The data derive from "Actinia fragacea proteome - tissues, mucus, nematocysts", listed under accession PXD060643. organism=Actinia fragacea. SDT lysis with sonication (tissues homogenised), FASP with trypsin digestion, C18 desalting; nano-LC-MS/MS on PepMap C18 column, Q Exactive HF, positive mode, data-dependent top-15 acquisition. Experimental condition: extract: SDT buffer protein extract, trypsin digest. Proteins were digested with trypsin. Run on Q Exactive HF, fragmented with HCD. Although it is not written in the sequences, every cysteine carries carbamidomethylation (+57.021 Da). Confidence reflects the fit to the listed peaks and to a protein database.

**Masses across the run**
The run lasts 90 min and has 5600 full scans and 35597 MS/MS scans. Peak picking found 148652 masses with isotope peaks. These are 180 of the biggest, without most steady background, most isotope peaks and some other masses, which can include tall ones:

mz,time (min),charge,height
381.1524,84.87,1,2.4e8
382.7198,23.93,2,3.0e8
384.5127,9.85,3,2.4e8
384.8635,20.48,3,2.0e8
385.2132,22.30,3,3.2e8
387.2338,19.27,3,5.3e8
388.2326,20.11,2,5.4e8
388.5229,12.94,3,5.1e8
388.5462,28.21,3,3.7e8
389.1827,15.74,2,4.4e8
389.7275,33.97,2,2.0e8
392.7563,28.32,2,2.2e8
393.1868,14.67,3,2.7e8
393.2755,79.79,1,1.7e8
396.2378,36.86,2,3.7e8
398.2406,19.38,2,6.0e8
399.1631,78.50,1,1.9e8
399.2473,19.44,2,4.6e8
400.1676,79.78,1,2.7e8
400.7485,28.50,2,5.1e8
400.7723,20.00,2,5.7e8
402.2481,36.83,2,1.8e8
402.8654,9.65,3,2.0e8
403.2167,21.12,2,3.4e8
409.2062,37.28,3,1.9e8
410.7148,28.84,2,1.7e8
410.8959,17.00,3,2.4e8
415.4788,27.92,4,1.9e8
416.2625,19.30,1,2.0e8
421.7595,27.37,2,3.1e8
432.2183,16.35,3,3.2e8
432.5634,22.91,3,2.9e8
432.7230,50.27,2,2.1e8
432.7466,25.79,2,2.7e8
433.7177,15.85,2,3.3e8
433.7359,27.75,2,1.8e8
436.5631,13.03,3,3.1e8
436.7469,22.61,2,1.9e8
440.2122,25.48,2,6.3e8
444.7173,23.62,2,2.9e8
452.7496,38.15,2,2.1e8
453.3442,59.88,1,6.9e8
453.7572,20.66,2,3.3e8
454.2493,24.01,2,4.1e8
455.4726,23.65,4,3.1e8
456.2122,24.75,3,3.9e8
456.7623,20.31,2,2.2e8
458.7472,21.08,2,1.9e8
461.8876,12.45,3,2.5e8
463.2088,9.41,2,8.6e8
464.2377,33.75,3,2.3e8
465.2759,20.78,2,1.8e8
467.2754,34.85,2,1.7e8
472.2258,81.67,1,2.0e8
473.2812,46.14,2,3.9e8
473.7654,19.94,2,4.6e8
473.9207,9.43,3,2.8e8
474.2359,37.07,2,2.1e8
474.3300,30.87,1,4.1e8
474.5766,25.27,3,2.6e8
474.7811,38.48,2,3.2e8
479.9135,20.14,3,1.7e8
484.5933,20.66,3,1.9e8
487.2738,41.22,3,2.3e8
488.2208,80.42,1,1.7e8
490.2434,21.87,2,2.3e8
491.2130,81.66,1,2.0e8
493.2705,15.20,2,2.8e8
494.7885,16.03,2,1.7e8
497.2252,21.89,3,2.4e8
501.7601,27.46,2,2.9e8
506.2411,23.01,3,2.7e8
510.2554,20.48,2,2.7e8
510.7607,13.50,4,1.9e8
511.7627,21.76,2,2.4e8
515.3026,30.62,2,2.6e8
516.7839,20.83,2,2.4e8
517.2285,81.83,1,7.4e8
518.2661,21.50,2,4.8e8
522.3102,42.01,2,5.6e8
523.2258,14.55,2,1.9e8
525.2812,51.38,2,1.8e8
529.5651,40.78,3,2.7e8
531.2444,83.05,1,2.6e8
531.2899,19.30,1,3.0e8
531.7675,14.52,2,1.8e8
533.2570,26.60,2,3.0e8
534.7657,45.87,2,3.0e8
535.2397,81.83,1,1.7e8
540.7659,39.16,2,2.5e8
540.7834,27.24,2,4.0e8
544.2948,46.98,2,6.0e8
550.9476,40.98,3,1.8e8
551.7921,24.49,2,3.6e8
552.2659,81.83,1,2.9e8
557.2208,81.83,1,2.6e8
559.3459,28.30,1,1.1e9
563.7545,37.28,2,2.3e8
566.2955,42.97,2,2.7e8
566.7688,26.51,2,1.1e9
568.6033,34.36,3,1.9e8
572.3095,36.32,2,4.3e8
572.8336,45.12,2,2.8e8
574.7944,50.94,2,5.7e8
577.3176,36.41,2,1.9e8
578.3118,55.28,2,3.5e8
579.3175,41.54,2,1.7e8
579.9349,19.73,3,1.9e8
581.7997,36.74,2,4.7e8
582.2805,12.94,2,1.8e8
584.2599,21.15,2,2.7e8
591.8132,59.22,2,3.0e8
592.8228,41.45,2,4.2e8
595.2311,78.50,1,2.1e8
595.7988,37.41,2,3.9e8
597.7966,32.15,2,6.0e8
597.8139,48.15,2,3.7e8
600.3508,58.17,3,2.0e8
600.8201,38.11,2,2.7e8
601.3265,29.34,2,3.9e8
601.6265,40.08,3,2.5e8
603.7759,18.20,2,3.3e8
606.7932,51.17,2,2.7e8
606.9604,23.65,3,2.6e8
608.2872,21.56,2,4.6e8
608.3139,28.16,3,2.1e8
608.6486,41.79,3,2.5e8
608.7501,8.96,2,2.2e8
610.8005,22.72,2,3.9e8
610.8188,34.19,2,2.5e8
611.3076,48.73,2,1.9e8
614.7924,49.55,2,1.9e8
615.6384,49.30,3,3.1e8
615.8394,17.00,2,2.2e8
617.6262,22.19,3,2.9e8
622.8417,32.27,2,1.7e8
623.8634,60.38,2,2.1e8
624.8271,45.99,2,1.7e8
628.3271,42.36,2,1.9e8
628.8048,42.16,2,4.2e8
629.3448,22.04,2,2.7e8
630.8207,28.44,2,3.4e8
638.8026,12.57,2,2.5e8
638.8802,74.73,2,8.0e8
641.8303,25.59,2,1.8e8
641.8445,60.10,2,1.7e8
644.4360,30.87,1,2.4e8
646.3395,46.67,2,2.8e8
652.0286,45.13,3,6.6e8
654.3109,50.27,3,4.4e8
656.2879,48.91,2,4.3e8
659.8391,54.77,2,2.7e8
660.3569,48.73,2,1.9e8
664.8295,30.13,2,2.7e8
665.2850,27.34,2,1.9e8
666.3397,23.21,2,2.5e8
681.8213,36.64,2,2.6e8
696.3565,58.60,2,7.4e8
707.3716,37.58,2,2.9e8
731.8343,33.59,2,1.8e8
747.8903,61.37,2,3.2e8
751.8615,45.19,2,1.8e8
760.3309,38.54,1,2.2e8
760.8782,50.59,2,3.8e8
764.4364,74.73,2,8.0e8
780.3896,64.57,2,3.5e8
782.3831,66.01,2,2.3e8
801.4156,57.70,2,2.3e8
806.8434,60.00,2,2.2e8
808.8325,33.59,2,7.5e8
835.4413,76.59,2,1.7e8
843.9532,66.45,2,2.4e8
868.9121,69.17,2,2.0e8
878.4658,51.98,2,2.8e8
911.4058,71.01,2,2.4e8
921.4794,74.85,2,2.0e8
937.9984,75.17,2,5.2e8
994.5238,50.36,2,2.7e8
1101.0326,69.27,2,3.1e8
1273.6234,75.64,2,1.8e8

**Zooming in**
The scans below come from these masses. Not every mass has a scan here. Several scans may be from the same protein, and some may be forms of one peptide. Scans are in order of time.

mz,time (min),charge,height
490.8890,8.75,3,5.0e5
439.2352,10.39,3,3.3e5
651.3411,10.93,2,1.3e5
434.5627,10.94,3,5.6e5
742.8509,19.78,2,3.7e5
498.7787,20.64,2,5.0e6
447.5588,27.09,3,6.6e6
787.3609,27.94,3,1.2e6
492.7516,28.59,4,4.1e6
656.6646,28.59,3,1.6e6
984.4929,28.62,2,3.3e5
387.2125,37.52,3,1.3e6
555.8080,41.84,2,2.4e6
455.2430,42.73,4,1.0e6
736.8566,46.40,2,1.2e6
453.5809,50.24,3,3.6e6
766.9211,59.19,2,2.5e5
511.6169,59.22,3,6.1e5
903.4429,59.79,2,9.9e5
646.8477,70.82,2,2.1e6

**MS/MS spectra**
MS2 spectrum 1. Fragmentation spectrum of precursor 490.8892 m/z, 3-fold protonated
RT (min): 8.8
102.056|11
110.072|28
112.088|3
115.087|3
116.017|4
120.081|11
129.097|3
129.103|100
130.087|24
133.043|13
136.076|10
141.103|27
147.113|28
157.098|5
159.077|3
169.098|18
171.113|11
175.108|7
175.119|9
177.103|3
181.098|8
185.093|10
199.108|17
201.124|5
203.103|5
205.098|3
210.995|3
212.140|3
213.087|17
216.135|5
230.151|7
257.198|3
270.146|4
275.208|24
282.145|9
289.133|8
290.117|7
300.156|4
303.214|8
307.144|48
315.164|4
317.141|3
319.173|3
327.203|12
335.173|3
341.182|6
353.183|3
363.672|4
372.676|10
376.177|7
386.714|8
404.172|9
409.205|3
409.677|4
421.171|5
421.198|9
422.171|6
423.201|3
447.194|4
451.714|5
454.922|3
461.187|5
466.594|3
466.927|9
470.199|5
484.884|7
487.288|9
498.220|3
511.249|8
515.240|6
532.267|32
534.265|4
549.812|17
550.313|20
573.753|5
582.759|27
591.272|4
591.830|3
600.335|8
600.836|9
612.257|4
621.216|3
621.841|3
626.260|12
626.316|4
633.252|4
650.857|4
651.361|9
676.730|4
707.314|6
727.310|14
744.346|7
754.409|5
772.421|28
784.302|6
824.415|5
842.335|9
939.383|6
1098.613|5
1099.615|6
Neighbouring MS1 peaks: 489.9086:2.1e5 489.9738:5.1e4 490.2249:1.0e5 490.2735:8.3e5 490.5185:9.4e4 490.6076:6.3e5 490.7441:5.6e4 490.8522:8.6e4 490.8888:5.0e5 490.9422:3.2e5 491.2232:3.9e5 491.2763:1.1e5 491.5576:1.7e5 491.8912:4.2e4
Peak identities: 147.113 (y1) | 307.144 (y2) | 422.171 (y3) | 626.260 (y5) | 727.310 (y6) | 842.335 (y7) | 939.383 (y8) | 470.199 (y8^2+) | 317.141 (b2) | 404.172 (b3) | 532.267 (b4) | 315.164 (b5^2+) | 744.346 (b6) | 372.676 (b6^2+) | 423.201 (b7^2+) | 451.714 (b8^2+) | 582.759 (b10^2+) | 129.103 (y1-H2O) | 130.087 (y1-NH3) | 289.133 (y2-H2O) | 290.117 (y2-NH3) | 515.240 (b4-NH3) | 363.672 (b6-H2O^2+) | 573.753 (b10-H2O^2+) | 376.177 (a3) | 484.884 (precursor-H2O^3+) | 341.182 (internal KPD) | 421.171 (internal DTGF) | 633.252 (internal PDTGFD) | 112.088 (imm. R-NH3) | 120.081 (imm. F) | 133.043 (imm. C(cam))
Peptide matches:
1. RCSKPDTGFDCK (near certain)
Likely co-fragmented peptide: APTTPTKPSTPDKK (3+), giving 169.098 (b2) | 270.146 (b3) | 275.208 (y2) | 487.288 (y4) | 772.421 (y7) | 1098.613 (y10)

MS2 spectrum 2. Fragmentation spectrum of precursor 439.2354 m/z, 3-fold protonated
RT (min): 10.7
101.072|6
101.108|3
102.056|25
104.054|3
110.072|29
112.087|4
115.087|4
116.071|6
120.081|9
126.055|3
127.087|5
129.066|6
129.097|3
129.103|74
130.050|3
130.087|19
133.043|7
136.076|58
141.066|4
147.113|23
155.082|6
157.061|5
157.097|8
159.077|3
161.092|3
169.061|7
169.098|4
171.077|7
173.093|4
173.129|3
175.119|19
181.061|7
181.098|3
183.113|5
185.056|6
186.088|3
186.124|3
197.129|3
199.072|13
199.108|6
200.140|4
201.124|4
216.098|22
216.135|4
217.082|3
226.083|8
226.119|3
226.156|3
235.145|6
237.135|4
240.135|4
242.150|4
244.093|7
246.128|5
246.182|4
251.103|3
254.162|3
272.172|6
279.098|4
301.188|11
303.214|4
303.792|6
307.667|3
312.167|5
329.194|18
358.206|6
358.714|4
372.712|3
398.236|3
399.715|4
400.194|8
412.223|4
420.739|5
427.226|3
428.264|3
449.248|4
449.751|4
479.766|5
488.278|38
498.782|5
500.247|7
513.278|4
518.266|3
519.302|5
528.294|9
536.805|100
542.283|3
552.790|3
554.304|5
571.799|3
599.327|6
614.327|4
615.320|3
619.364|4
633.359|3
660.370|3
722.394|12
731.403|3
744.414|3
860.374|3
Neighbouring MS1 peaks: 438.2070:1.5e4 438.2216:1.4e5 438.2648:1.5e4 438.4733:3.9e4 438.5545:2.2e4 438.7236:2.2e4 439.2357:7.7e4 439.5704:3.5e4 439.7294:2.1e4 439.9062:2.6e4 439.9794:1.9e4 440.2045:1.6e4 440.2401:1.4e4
Peak identities: 175.119 (y1) | 329.194 (y3) | 554.304 (y5) | 722.394 (y7) | 488.278 (y9^2+) | 536.805 (y10^2+) | 358.206 (y10^3+) | 244.093 (b2) | 312.167 (y3-NH3) | 479.766 (y9-NH3^2+) | 528.294 (y10-NH3^2+) | 226.083 (b2-H2O) | 216.098 (a2) | 519.302 (internal PPRPA) | 101.072 (imm. Q) | 102.056 (imm. E) | 112.087 (imm. R-NH3)
Peptide matches:
1. NEPPRPAPQPGR (very likely)

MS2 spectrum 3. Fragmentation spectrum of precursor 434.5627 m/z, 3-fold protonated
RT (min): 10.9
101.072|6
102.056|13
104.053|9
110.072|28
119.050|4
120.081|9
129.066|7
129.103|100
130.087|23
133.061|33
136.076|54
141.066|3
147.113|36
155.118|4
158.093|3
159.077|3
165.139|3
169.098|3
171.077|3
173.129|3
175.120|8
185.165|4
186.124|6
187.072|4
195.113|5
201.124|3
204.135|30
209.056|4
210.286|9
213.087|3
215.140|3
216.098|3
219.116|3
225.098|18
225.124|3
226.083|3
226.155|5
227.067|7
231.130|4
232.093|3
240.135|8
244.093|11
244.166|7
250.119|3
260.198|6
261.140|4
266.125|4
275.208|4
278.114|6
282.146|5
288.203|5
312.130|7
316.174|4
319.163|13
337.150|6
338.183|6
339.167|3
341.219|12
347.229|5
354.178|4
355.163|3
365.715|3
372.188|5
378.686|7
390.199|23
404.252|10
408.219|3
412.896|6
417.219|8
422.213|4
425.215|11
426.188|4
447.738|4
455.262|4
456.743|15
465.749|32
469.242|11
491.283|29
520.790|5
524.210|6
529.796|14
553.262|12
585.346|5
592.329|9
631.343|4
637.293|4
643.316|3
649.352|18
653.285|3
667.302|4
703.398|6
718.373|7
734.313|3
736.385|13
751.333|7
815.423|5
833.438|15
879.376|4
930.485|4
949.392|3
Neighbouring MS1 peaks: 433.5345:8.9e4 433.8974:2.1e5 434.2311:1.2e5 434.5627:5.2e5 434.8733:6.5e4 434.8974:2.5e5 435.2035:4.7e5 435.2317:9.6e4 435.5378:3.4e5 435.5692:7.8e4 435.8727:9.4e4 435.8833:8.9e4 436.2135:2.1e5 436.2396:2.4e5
Peak identities: 147.113 (y1) | 260.198 (y2) | 347.229 (y3) | 404.252 (y4) | 491.283 (y5) | 592.329 (y6) | 649.352 (y7) | 736.385 (y8) | 833.438 (y9) | 417.219 (y9^2+) | 930.485 (y10) | 465.749 (y10^2+) | 529.796 (y11^2+) | 244.093 (b2) | 372.188 (b3) | 469.242 (b4) | 129.103 (y1-H2O) | 130.087 (y1-NH3) | 631.343 (y7-H2O) | 316.174 (y7-H2O^2+) | 718.373 (y8-H2O) | 815.423 (y9-H2O) | 408.219 (y9-H2O^2+) | 456.743 (y10-H2O^2+) | 520.790 (y11-H2O^2+) | 226.083 (b2-H2O) | 227.067 (b2-NH3) | 354.178 (b3-H2O) | 355.163 (b3-NH3) | 216.098 (a2) | 232.093 (internal SGS) | 282.146 (internal PPS) | 339.167 (internal PPSG) | 101.072 (imm. Q)
Peptide matches:
1. DQKPPSGTSGSLK (near certain)

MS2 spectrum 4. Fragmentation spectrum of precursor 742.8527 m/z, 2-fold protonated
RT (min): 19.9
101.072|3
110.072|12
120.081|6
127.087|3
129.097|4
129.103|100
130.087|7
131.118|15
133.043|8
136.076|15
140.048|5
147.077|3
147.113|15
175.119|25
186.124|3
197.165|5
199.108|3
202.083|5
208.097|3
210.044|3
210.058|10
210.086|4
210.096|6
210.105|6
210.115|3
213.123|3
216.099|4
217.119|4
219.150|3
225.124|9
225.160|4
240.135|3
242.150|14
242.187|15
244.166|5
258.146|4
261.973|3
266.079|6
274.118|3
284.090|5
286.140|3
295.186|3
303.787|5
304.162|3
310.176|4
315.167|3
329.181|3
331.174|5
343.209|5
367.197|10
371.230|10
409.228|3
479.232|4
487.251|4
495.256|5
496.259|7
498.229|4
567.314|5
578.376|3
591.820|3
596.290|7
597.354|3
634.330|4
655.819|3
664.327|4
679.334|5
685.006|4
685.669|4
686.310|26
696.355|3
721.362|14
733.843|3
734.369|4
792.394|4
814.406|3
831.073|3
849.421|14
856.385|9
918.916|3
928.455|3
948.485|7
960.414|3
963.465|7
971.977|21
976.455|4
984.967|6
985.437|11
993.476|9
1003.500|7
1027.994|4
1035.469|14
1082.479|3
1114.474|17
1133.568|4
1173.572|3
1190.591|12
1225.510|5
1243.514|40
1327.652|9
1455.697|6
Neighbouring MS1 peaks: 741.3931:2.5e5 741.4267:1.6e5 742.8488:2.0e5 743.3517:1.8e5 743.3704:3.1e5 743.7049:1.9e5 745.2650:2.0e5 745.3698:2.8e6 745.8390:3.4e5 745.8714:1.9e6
Peak identities: 147.113 (y1) | 310.176 (y2) | 367.197 (y3) | 567.314 (y5) | 696.355 (y6) | 856.385 (y7) | 985.437 (y8) | 1114.474 (y9) | 1243.514 (y10) | 686.310 (y11^2+) | 242.187 (b2) | 371.230 (b3) | 129.103 (y1-H2O) | 130.087 (y1-NH3) | 679.334 (y6-NH3) | 1225.510 (y10-H2O) | 225.160 (b2-NH3) | 733.843 (precursor-H2O^2+) | 240.135 (internal SLG-H2O) | 258.146 (internal SLG) | 133.043 (imm. C(cam)) | 136.076 (imm. Y)
Peptide matches:
1. LKEEECESLGYK (near certain)

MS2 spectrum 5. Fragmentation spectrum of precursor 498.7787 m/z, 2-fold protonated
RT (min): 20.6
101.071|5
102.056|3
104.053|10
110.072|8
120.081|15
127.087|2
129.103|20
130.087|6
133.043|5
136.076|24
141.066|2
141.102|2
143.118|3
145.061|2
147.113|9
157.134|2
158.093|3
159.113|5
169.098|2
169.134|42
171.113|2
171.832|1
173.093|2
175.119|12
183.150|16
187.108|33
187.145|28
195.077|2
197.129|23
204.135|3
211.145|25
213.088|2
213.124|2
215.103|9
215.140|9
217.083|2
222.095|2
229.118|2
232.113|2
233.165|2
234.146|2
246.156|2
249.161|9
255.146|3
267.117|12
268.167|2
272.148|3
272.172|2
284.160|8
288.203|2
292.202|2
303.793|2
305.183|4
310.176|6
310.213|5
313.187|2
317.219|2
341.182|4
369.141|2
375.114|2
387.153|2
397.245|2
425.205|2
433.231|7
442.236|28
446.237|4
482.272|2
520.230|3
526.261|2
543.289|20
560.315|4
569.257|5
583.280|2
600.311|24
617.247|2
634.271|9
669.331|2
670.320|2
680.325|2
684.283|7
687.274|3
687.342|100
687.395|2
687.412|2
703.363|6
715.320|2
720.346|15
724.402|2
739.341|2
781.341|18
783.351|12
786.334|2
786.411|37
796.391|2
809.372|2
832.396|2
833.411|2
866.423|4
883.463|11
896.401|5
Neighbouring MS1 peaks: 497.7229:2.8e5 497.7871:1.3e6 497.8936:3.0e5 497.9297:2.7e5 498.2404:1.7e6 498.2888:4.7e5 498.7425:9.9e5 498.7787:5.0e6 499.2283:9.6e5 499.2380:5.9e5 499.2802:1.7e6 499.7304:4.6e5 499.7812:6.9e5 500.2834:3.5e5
Peak identities: 175.119 (y1) | 446.237 (y4) | 543.289 (y5) | 272.148 (y5^2+) | 600.311 (y6) | 687.342 (y7) | 786.411 (y8) | 883.463 (y9) | 442.236 (y9^2+) | 211.145 (b2) | 310.213 (b3) | 397.245 (b4) | 158.093 (y1-NH3) | 526.261 (y5-NH3) | 583.280 (y6-NH3) | 669.331 (y7-H2O) | 670.320 (y7-NH3) | 433.231 (y9-H2O^2+) | 292.202 (b3-H2O) | 183.150 (a2) | 284.160 (internal PVS) | 341.182 (internal PVSG)
Peptide matches:
1. LPVSGPPSSR (near certain)
Likely co-fragmented peptide: DVVDSGDYK (2+), giving 147.113 (y1) | 215.103 (b2) | 310.176 (y2) | 425.205 (y3) | 569.257 (y5) | 684.283 (y6) | 783.351 (y7)

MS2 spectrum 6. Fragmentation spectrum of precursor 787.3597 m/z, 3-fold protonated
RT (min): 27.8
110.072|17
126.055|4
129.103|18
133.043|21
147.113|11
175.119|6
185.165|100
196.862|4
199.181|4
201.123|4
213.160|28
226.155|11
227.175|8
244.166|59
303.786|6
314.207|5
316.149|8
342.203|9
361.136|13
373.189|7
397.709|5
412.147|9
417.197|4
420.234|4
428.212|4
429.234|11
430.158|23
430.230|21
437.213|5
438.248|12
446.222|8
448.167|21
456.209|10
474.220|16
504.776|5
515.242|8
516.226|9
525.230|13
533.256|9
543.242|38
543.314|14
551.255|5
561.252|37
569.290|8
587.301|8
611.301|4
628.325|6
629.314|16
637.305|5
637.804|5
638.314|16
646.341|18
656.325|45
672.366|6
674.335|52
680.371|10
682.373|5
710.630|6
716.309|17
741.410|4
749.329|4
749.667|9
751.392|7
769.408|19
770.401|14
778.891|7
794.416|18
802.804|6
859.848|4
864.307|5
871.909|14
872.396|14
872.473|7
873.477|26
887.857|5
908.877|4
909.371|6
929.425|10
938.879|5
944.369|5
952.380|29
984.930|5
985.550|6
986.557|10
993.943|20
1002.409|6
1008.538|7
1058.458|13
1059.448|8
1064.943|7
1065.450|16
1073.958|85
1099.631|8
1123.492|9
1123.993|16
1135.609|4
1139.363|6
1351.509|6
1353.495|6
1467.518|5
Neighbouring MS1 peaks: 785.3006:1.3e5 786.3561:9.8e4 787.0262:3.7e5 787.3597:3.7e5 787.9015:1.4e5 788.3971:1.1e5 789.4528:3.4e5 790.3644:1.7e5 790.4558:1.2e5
Peak identities: no ion series assigned
Peptide matches: none found

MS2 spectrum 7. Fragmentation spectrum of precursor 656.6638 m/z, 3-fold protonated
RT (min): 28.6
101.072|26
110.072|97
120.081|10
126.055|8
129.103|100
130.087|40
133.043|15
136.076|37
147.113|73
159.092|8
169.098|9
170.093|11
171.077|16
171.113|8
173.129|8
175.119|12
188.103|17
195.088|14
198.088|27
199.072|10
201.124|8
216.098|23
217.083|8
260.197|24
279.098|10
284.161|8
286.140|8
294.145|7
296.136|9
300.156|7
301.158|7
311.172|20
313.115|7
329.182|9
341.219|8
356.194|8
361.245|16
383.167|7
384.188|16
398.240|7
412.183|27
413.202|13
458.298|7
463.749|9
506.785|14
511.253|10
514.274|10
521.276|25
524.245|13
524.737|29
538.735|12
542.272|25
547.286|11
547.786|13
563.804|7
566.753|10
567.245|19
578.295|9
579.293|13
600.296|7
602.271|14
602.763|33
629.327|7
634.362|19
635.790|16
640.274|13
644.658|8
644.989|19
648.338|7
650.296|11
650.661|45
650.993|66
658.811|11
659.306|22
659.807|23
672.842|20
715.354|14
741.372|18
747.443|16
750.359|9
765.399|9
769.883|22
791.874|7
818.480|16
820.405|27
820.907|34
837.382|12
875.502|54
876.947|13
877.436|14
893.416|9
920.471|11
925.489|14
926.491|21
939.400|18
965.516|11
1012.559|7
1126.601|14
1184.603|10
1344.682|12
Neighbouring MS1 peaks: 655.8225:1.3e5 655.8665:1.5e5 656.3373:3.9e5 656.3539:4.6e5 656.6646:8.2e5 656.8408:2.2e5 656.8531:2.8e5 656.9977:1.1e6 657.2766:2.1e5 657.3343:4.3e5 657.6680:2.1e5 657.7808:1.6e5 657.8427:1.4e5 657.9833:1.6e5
Peak identities: 147.113 (y1) | 260.197 (y2) | 361.245 (y3) | 521.276 (y4) | 634.362 (y5) | 747.443 (y6) | 818.480 (y7) | 875.502 (y8) | 1012.559 (y9) | 506.785 (y9^2+) | 1126.601 (y11) | 563.804 (y11^2+) | 629.327 (y12^2+) | 1344.682 (y13) | 672.842 (y13^2+) | 741.372 (y14^2+) | 769.883 (y15^2+) | 820.405 (y16^2+) | 876.947 (y17^2+) | 920.471 (y18^2+) | 216.098 (b2) | 329.182 (b3) | 129.103 (y1-H2O) | 130.087 (y1-NH3) | 198.088 (b2-H2O) | 199.072 (b2-NH3) | 311.172 (b3-H2O) | 413.202 (b4-NH3) | 939.400 (b10-NH3) | 538.735 (b11-NH3^2+) | 566.753 (b12-H2O^2+) | 567.245 (b12-NH3^2+) | 602.271 (b13-H2O^2+) | 602.763 (b13-NH3^2+) | 658.811 (b14-H2O^2+) | 659.306 (b14-NH3^2+) | 715.354 (b15-H2O^2+) | 101.072 (a1) | 188.103 (a2) | 650.661 (precursor-H2O^3+) | 650.993 (precursor-NH3^3+) | 173.129 (internal SI-CO) | 195.088 (internal GH) | 201.124 (internal SI) | 296.136 (internal TGH) | 383.167 (internal TGHS) | 110.072 (imm. H) | 133.043 (imm. C(cam)) | 659.807 (b14-NH3^2+ isotope) | 820.907 (y16^2+ isotope)
Peptide matches:
1. QSITGHSMGGHGALICTLK (near certain)

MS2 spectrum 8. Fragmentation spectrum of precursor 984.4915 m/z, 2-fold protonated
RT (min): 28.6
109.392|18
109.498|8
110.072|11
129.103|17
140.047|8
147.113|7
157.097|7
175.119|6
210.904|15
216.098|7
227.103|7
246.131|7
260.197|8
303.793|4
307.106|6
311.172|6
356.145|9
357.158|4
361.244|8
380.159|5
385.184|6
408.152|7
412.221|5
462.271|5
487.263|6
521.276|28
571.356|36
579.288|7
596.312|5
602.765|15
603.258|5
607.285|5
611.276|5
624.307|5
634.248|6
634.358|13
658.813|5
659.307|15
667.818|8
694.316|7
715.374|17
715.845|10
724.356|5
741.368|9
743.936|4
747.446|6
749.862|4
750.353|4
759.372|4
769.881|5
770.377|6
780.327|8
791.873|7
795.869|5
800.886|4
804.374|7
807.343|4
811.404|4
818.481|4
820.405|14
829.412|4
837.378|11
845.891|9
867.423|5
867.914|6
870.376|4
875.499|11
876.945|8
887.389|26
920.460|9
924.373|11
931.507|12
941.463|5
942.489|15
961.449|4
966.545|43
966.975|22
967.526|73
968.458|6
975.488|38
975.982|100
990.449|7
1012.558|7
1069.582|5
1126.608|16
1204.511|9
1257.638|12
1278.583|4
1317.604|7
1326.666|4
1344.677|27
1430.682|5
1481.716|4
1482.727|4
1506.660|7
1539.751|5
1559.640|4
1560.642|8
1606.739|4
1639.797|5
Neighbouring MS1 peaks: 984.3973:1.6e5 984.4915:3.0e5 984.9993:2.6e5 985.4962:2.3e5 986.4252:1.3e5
The same neutral mass as scan 7, at another charge and at about the same time. The peaks in common include scan 7's y9, y11, y13, y14^2+, y15^2+, y16^2+, y17^2+ and y18^2+.
Peak identities: 147.113 (y1) | 260.197 (y2) | 361.244 (y3) | 521.276 (y4) | 634.358 (y5) | 747.446 (y6) | 818.481 (y7) | 875.499 (y8) | 1012.558 (y9) | 1069.582 (y10) | 1126.608 (y11) | 1257.638 (y12) | 1344.677 (y13) | 1481.716 (y14) | 741.368 (y14^2+) | 769.881 (y15^2+) | 1639.797 (y16) | 820.405 (y16^2+) | 876.945 (y17^2+) | 920.460 (y18^2+) | 216.098 (b2) | 624.307 (b6) | 611.276 (b13^2+) | 667.818 (b14^2+) | 724.356 (b15^2+) | 804.374 (b16^2+) | 129.103 (y1-H2O) | 1326.666 (y13-H2O) | 811.404 (y16-H2O^2+) | 311.172 (b3-H2O) | 412.221 (b4-H2O) | 607.285 (b6-NH3) | 694.316 (b7-NH3) | 1204.511 (b13-NH3) | 602.765 (b13-NH3^2+) | 1317.604 (b14-NH3) | 658.813 (b14-H2O^2+) | 659.307 (b14-NH3^2+) | 1430.682 (b15-NH3) | 715.845 (b15-NH3^2+) | 795.869 (b16-NH3^2+) | 845.891 (b17-H2O^2+) | 596.312 (a6) | 975.488 (precursor-H2O^2+) | 975.982 (precursor-NH3^2+) | 110.072 (imm. H) | 770.377 (y15^2+ isotope) | 1482.727 (y14 isotope)
Peptide matches:
1. QSITGHSMGGHGALICTLK (near certain)

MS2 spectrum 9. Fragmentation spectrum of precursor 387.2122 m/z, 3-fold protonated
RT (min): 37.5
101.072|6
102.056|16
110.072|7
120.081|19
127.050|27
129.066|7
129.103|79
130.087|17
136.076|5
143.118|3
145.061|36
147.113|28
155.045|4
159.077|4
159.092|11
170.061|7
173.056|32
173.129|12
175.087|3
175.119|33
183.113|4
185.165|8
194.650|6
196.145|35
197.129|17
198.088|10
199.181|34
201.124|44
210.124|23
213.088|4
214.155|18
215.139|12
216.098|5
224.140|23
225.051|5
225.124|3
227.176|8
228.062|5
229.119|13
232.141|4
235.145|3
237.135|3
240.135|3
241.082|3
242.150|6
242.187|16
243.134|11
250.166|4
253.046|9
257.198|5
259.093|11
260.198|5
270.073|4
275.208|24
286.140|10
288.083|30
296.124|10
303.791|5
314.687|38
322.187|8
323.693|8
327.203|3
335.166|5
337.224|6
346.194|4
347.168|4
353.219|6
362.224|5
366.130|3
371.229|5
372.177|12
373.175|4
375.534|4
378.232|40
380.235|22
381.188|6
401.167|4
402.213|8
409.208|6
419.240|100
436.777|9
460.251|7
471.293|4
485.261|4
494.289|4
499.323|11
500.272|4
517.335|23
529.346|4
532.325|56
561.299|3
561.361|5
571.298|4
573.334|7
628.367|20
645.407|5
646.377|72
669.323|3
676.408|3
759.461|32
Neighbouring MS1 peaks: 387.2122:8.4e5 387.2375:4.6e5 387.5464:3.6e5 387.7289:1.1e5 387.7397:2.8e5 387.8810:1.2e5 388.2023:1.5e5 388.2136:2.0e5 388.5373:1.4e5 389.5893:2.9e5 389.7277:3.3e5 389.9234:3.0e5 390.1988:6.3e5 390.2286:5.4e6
Peak identities: 147.113 (y1) | 275.208 (y2) | 194.650 (y3^2+) | 517.335 (y4) | 646.377 (y5) | 323.693 (y5^2+) | 759.461 (y6) | 380.235 (y6^2+) | 436.777 (y7^2+) | 494.289 (y8^2+) | 173.056 (b2) | 288.083 (b3) | 401.167 (b4) | 129.103 (y1-H2O) | 130.087 (y1-NH3) | 257.198 (y2-H2O) | 499.323 (y4-H2O) | 250.166 (y4-H2O^2+) | 628.367 (y5-H2O) | 314.687 (y5-H2O^2+) | 371.229 (y6-H2O^2+) | 155.045 (b2-H2O) | 270.073 (b3-H2O) | 145.061 (a2) | 373.175 (a4) | 286.140 (internal GDL) | 372.177 (internal IEE) | 485.261 (internal LIEE) | 500.272 (internal EELK) | 102.056 (imm. E)
Peptide matches:
1. DGDLIEELKK (near certain)

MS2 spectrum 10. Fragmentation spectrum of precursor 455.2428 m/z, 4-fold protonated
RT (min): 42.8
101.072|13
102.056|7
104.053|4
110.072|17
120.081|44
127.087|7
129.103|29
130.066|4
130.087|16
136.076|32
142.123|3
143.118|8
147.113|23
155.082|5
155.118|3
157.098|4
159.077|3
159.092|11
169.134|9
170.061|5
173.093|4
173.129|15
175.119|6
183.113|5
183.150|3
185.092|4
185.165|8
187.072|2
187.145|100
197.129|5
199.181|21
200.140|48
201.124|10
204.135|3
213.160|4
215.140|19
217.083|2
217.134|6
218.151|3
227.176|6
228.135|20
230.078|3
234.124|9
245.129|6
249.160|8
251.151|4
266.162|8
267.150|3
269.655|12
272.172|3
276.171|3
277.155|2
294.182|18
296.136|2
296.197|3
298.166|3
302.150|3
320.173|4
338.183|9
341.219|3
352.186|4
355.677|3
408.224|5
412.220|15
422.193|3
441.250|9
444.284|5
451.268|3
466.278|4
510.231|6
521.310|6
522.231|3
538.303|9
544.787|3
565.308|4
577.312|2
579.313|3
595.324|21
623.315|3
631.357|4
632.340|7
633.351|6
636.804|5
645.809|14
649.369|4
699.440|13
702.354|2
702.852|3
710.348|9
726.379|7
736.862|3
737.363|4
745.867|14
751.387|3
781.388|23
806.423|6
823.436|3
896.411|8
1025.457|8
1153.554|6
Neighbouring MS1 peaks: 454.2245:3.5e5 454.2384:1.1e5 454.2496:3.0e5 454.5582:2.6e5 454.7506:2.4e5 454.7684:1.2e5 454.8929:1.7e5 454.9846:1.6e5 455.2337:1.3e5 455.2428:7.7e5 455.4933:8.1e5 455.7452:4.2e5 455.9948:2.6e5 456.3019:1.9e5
Peak identities: no ion series assigned
Peptide matches: no peptide assigned

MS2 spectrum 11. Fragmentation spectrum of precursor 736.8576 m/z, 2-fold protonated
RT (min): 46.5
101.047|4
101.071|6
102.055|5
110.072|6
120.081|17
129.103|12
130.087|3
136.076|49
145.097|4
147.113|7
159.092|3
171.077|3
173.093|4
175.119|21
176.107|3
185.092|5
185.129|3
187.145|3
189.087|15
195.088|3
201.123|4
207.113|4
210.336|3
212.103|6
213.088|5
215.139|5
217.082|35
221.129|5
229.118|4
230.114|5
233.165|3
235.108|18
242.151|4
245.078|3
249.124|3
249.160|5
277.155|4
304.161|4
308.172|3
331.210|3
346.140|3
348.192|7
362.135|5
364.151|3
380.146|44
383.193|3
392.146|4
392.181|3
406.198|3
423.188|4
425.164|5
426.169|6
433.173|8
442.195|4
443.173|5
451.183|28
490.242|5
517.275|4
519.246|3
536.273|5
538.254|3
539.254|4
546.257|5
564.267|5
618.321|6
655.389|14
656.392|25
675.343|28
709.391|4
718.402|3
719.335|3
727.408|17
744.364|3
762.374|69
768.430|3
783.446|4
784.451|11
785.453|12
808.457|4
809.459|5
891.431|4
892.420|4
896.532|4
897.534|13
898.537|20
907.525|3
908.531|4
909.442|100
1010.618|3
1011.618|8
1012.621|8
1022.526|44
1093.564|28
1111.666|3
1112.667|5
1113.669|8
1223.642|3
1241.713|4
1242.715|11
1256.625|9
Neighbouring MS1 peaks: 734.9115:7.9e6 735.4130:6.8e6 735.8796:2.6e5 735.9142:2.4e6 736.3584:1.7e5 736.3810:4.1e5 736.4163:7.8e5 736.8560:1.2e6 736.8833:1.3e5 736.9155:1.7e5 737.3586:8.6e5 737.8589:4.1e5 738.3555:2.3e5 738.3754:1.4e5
Peak identities: 175.119 (y1) | 304.161 (y2) | 517.275 (y4) | 618.321 (y5) | 675.343 (y6) | 762.374 (y7) | 909.442 (y8) | 1022.526 (y9) | 1093.564 (y10) | 1256.625 (y11) | 217.082 (b2) | 380.146 (b3) | 451.183 (b4) | 564.267 (b5) | 744.364 (y7-H2O) | 891.431 (y8-H2O) | 892.420 (y8-NH3) | 362.135 (b3-H2O) | 433.173 (b4-H2O) | 546.257 (b5-H2O) | 189.087 (a2) | 423.188 (a4) | 536.273 (a5) | 185.129 (internal AL) | 201.123 (internal VE-CO) | 207.113 (internal YA-CO) | 229.118 (internal VE) | 235.108 (internal YA) | 346.140 (internal EYA-H2O) | 348.192 (internal YAL) | 364.151 (internal EYA) | 102.055 (imm. E) | 120.081 (imm. F) | 136.076 (imm. Y)
Peptide matches:
1. SEYALFSGTNVER (near certain)

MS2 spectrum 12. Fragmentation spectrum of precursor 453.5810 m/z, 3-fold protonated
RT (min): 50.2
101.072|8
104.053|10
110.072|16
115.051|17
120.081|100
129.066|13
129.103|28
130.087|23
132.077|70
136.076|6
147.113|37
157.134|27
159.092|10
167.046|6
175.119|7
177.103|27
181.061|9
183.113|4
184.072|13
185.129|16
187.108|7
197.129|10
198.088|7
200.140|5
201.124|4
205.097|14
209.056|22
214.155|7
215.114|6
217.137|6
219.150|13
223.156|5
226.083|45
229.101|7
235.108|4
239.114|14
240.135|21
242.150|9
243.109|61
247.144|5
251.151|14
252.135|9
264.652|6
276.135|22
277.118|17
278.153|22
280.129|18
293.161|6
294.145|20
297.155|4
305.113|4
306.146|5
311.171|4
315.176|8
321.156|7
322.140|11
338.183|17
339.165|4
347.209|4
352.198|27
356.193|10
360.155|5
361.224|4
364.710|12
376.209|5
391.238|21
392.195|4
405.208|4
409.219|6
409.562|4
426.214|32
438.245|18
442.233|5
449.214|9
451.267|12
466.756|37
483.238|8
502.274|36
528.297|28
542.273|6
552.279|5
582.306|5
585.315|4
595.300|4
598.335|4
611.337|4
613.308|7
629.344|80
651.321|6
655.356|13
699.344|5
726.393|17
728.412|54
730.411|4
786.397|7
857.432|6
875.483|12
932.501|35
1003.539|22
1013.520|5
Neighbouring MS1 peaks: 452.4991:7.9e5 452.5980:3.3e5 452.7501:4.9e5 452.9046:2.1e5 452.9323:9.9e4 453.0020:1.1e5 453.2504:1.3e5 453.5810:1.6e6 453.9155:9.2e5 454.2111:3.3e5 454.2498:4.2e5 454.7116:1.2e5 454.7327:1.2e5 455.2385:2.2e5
Peak identities: 147.113 (y1) | 278.153 (y2) | 391.238 (y3) | 528.297 (y4) | 264.652 (y4^2+) | 629.344 (y5) | 315.176 (y5^2+) | 728.412 (y6) | 364.710 (y6^2+) | 875.483 (y7) | 438.245 (y7^2+) | 932.501 (y8) | 466.756 (y8^2+) | 1003.539 (y9) | 502.274 (y9^2+) | 243.109 (b2) | 356.193 (b3) | 129.103 (y1-H2O) | 130.087 (y1-NH3) | 611.337 (y5-H2O) | 226.083 (b2-NH3) | 338.183 (b3-H2O) | 339.165 (b3-NH3) | 409.219 (b4-H2O) | 613.308 (b6-H2O) | 215.114 (a2) | 129.066 (internal AG) | 157.134 (internal IA-CO) | 177.103 (internal GF-CO) | 183.113 (internal VT-H2O) | 185.129 (internal IA) | 201.124 (internal VT) | 205.097 (internal GF) | 214.155 (internal QI-CO) | 219.150 (internal FV-CO) | 223.156 (internal HL-CO) | 239.114 (internal TH) | 242.150 (internal QI) | 247.144 (internal FV) | 251.151 (internal HL) | 276.135 (internal AGF) | 352.198 (internal THL) | 451.267 (internal VTHL) | 483.238 (internal THLM) | 101.072 (imm. Q) | 104.053 (imm. M) | 110.072 (imm. H) | 120.081 (imm. F)
Peptide matches:
1. NQIAGFVTHLMK (near certain)

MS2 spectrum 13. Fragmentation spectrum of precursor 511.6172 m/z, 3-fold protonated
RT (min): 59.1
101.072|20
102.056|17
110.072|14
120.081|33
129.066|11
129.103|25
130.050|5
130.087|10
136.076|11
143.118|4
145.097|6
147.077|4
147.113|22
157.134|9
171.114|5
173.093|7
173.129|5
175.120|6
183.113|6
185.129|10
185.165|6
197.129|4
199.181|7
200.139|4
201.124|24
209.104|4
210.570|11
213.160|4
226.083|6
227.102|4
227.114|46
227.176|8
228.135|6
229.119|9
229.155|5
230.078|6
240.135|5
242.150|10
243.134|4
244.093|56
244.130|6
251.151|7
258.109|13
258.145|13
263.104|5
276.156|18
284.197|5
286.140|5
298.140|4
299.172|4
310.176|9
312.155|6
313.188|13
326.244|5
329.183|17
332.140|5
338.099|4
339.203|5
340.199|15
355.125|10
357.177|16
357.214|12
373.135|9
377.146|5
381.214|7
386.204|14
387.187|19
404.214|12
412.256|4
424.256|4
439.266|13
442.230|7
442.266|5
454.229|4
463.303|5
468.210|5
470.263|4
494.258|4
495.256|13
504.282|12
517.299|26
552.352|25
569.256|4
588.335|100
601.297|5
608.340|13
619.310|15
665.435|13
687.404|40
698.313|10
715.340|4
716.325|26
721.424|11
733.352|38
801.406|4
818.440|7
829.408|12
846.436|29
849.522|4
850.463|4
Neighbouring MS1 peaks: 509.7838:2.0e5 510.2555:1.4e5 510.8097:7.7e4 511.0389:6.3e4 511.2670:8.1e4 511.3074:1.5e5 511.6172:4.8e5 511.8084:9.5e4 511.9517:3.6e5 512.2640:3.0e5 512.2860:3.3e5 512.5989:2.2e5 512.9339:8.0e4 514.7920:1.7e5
Peak identities: 147.113 (y1) | 276.156 (y2) | 404.214 (y3) | 517.299 (y4) | 588.335 (y5) | 687.404 (y6) | 244.130 (b2) | 357.214 (b3) | 504.282 (b4) | 619.310 (b5) | 733.352 (b6) | 846.436 (b7) | 129.103 (y1-H2O) | 130.087 (y1-NH3) | 258.145 (y2-H2O) | 386.204 (y3-H2O) | 387.187 (y3-NH3) | 227.102 (b2-NH3) | 339.203 (b3-H2O) | 601.297 (b5-H2O) | 715.340 (b6-H2O) | 716.325 (b6-NH3) | 829.408 (b7-NH3) | 818.440 (a7) | 284.197 (internal LVA) | 313.188 (internal ALQ) | 377.146 (internal FDN) | 412.256 (internal VALQ) | 442.230 (internal DNLV) | 101.072 (imm. Q) | 102.056 (imm. E) | 120.081 (imm. F)
Peptide matches:
1. KDIFDNLVALQEK (near certain)
Likely co-fragmented peptide: ENELQAELLNAYK (3+), giving 244.093 (b2) | 310.176 (y2) | 373.135 (b3) | 381.214 (y3) | 495.256 (y4) | 608.340 (y5) | 721.424 (y6) | 850.463 (y7)

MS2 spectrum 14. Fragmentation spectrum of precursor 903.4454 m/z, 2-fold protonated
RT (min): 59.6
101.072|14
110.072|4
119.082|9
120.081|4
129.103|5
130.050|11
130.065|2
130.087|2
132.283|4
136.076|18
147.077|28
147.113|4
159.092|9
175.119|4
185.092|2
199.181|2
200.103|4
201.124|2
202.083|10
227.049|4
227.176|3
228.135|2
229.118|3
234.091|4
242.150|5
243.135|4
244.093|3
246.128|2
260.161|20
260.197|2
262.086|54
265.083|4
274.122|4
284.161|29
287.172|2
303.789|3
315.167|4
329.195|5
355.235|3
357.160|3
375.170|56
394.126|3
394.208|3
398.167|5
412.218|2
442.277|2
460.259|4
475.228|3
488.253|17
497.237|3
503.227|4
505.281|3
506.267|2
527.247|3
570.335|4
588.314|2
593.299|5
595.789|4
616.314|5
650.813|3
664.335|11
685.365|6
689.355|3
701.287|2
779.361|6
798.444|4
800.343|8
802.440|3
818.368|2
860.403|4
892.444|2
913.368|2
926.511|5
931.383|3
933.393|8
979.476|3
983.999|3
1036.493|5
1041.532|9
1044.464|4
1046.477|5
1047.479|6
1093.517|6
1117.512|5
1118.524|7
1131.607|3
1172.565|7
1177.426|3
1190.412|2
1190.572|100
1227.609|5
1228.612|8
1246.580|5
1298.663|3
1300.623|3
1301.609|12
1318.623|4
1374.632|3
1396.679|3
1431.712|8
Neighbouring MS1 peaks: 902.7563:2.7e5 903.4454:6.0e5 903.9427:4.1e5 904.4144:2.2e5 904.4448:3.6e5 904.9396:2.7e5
Peak identities: 147.113 (y1) | 260.197 (y2) | 506.267 (y4) | 593.299 (y5) | 664.335 (y6) | 779.361 (y7) | 892.444 (y8) | 979.476 (y9) | 1036.493 (y10) | 1093.517 (y11) | 1190.572 (y12) | 595.789 (y12^2+) | 1318.623 (y13) | 1431.712 (y14) | 262.086 (b2) | 375.170 (b3) | 488.253 (b4) | 616.314 (b5) | 1300.623 (b13) | 129.103 (y1-H2O) | 130.087 (y1-NH3) | 1172.565 (y12-H2O) | 1301.609 (y13-NH3) | 650.813 (y13-H2O^2+) | 357.160 (b3-H2O) | 234.091 (a2) | 460.259 (a4) | 588.314 (a5) | 199.181 (internal IL-CO) | 201.124 (internal SI) | 202.083 (internal GGS) | 227.176 (internal IL) | 229.118 (internal ID) | 242.150 (internal LQ) | 246.128 (internal CI-CO) | 274.122 (internal CI) | 315.167 (internal GGSI) | 355.235 (internal ILQ) | 412.218 (internal PGGSI) | 527.247 (internal PGGSID) | 101.072 (imm. Q)
Peptide matches:
1. TCILQPGGSIDASDMLK (near certain)

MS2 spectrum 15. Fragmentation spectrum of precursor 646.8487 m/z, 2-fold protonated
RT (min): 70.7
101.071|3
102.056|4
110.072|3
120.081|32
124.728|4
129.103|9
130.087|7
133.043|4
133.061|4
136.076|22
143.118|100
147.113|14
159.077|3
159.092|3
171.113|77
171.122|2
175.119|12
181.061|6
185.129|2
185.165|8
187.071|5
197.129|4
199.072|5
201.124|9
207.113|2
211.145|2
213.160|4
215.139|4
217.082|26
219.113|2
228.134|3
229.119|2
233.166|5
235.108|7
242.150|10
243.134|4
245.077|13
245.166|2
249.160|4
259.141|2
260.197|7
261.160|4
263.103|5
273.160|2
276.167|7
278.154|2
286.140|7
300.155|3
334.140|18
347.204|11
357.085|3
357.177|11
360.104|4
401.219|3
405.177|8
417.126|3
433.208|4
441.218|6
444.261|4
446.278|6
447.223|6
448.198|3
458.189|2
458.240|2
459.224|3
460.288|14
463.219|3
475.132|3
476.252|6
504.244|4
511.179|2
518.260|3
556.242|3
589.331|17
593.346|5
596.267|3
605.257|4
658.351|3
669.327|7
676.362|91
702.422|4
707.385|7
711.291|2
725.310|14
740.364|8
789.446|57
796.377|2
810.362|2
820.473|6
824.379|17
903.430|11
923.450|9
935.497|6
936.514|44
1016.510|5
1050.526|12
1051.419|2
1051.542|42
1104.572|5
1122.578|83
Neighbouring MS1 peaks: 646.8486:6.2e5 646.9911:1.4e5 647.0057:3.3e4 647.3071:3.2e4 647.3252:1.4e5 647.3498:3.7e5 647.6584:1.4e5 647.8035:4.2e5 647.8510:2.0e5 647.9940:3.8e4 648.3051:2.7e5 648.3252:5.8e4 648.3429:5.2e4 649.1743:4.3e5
Peak identities: 175.119 (y1) | 276.167 (y2) | 347.204 (y3) | 460.288 (y4) | 589.331 (y5) | 676.362 (y6) | 789.446 (y7) | 936.514 (y8) | 1051.542 (y9) | 1122.578 (y10) | 171.113 (b2) | 242.150 (b3) | 357.177 (b4) | 504.244 (b5) | 259.141 (y2-NH3) | 658.351 (y6-H2O) | 1104.572 (y10-H2O) | 143.118 (a2) | 476.252 (a5) | 159.077 (internal AD-CO) | 185.129 (internal LA) | 187.071 (internal AD) | 199.072 (internal SE-H2O) | 201.124 (internal LS) | 215.139 (internal EL-CO) | 217.082 (internal SE) | 233.166 (internal FL-CO) | 235.108 (internal DF-CO) | 243.134 (internal EL) | 261.160 (internal FL) | 263.103 (internal DF) | 286.140 (internal VAD) | 334.140 (internal ADF) | 433.208 (internal VADF) | 447.223 (internal ADFL) | 463.219 (internal DFLS) | 102.056 (imm. E) | 120.081 (imm. F)
Peptide matches:
1. AVADFLSELATR (near certain)
Likely co-fragmented peptide: DEDDLNFWIK (2+), giving 147.113 (y1) | 245.077 (b2) | 260.197 (y2) | 360.104 (b3) | 446.278 (y3) | 475.132 (b4) | 593.346 (y4) | 707.385 (y5) | 820.473 (y6) | 935.497 (y7) | 1050.526 (y8)

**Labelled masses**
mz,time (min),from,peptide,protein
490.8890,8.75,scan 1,RCSKPDTGFDCK,Secreted protein PRY1-like (A0A6P8IMI0)
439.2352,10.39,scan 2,NEPPRPAPQPGR,EH domain-binding protein 1-like isoform X1 (A0A6P8HTM4)
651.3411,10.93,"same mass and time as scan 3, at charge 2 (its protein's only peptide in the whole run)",DQKPPSGTSGSLK,Neuferricin-like (A0A6P8IF01) (rests on one peptide)
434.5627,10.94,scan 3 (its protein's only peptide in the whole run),DQKPPSGTSGSLK,Neuferricin-like (A0A6P8IF01) (rests on one peptide)
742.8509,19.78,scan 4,LKEEECESLGYK,Thimet oligopeptidase-like (A0A6P8HZ08)
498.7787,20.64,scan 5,LPVSGPPSSR,EH domain-binding protein 1-like isoform X1 (A0A6P8HTM4)
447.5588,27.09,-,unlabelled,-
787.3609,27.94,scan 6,unlabelled,-
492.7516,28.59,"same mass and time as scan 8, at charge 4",QSITGHSMGGHGALICTLK,S-formylglutathione hydrolase (A0A6P8IPS6)
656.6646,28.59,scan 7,QSITGHSMGGHGALICTLK,S-formylglutathione hydrolase (A0A6P8IPS6)
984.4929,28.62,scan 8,QSITGHSMGGHGALICTLK,S-formylglutathione hydrolase (A0A6P8IPS6)
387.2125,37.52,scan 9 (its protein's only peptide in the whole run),DGDLIEELKK,"Glutaredoxin-related protein 5, mitochondrial (A0A6P8IG27) (rests on one peptide)"
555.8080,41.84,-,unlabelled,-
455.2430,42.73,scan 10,unlabelled,-
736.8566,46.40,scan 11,SEYALFSGTNVER,Thimet oligopeptidase-like (A0A6P8HZ08)
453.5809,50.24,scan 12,NQIAGFVTHLMK,Small ribosomal subunit protein eS17 (A0A6P8IRT2)
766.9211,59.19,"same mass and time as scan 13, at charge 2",KDIFDNLVALQEK,Thimet oligopeptidase-like (A0A6P8HZ08)
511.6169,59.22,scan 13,KDIFDNLVALQEK,Thimet oligopeptidase-like (A0A6P8HZ08)
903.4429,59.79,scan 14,TCILQPGGSIDASDMLK,Thimet oligopeptidase-like (A0A6P8HZ08)
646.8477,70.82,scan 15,AVADFLSELATR,Thimet oligopeptidase-like (A0A6P8HZ08)

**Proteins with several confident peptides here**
- Scans 2 and 5: 2 peptides of EH domain-binding protein 1-like isoform X1 (LOC116292830, A0A6P8HTM4, Actinia tenebrosa). These scans cover residues 194-203 and 335-346 of its 570 residues.
- Scans 4, 11, 13, 14 and 15: 5 peptides of Thimet oligopeptidase-like (LOC116297513, A0A6P8HZ08, Actinia tenebrosa). These scans cover residues 103-115, 276-287, 302-313, 472-484 and 629-645 of its 665 residues.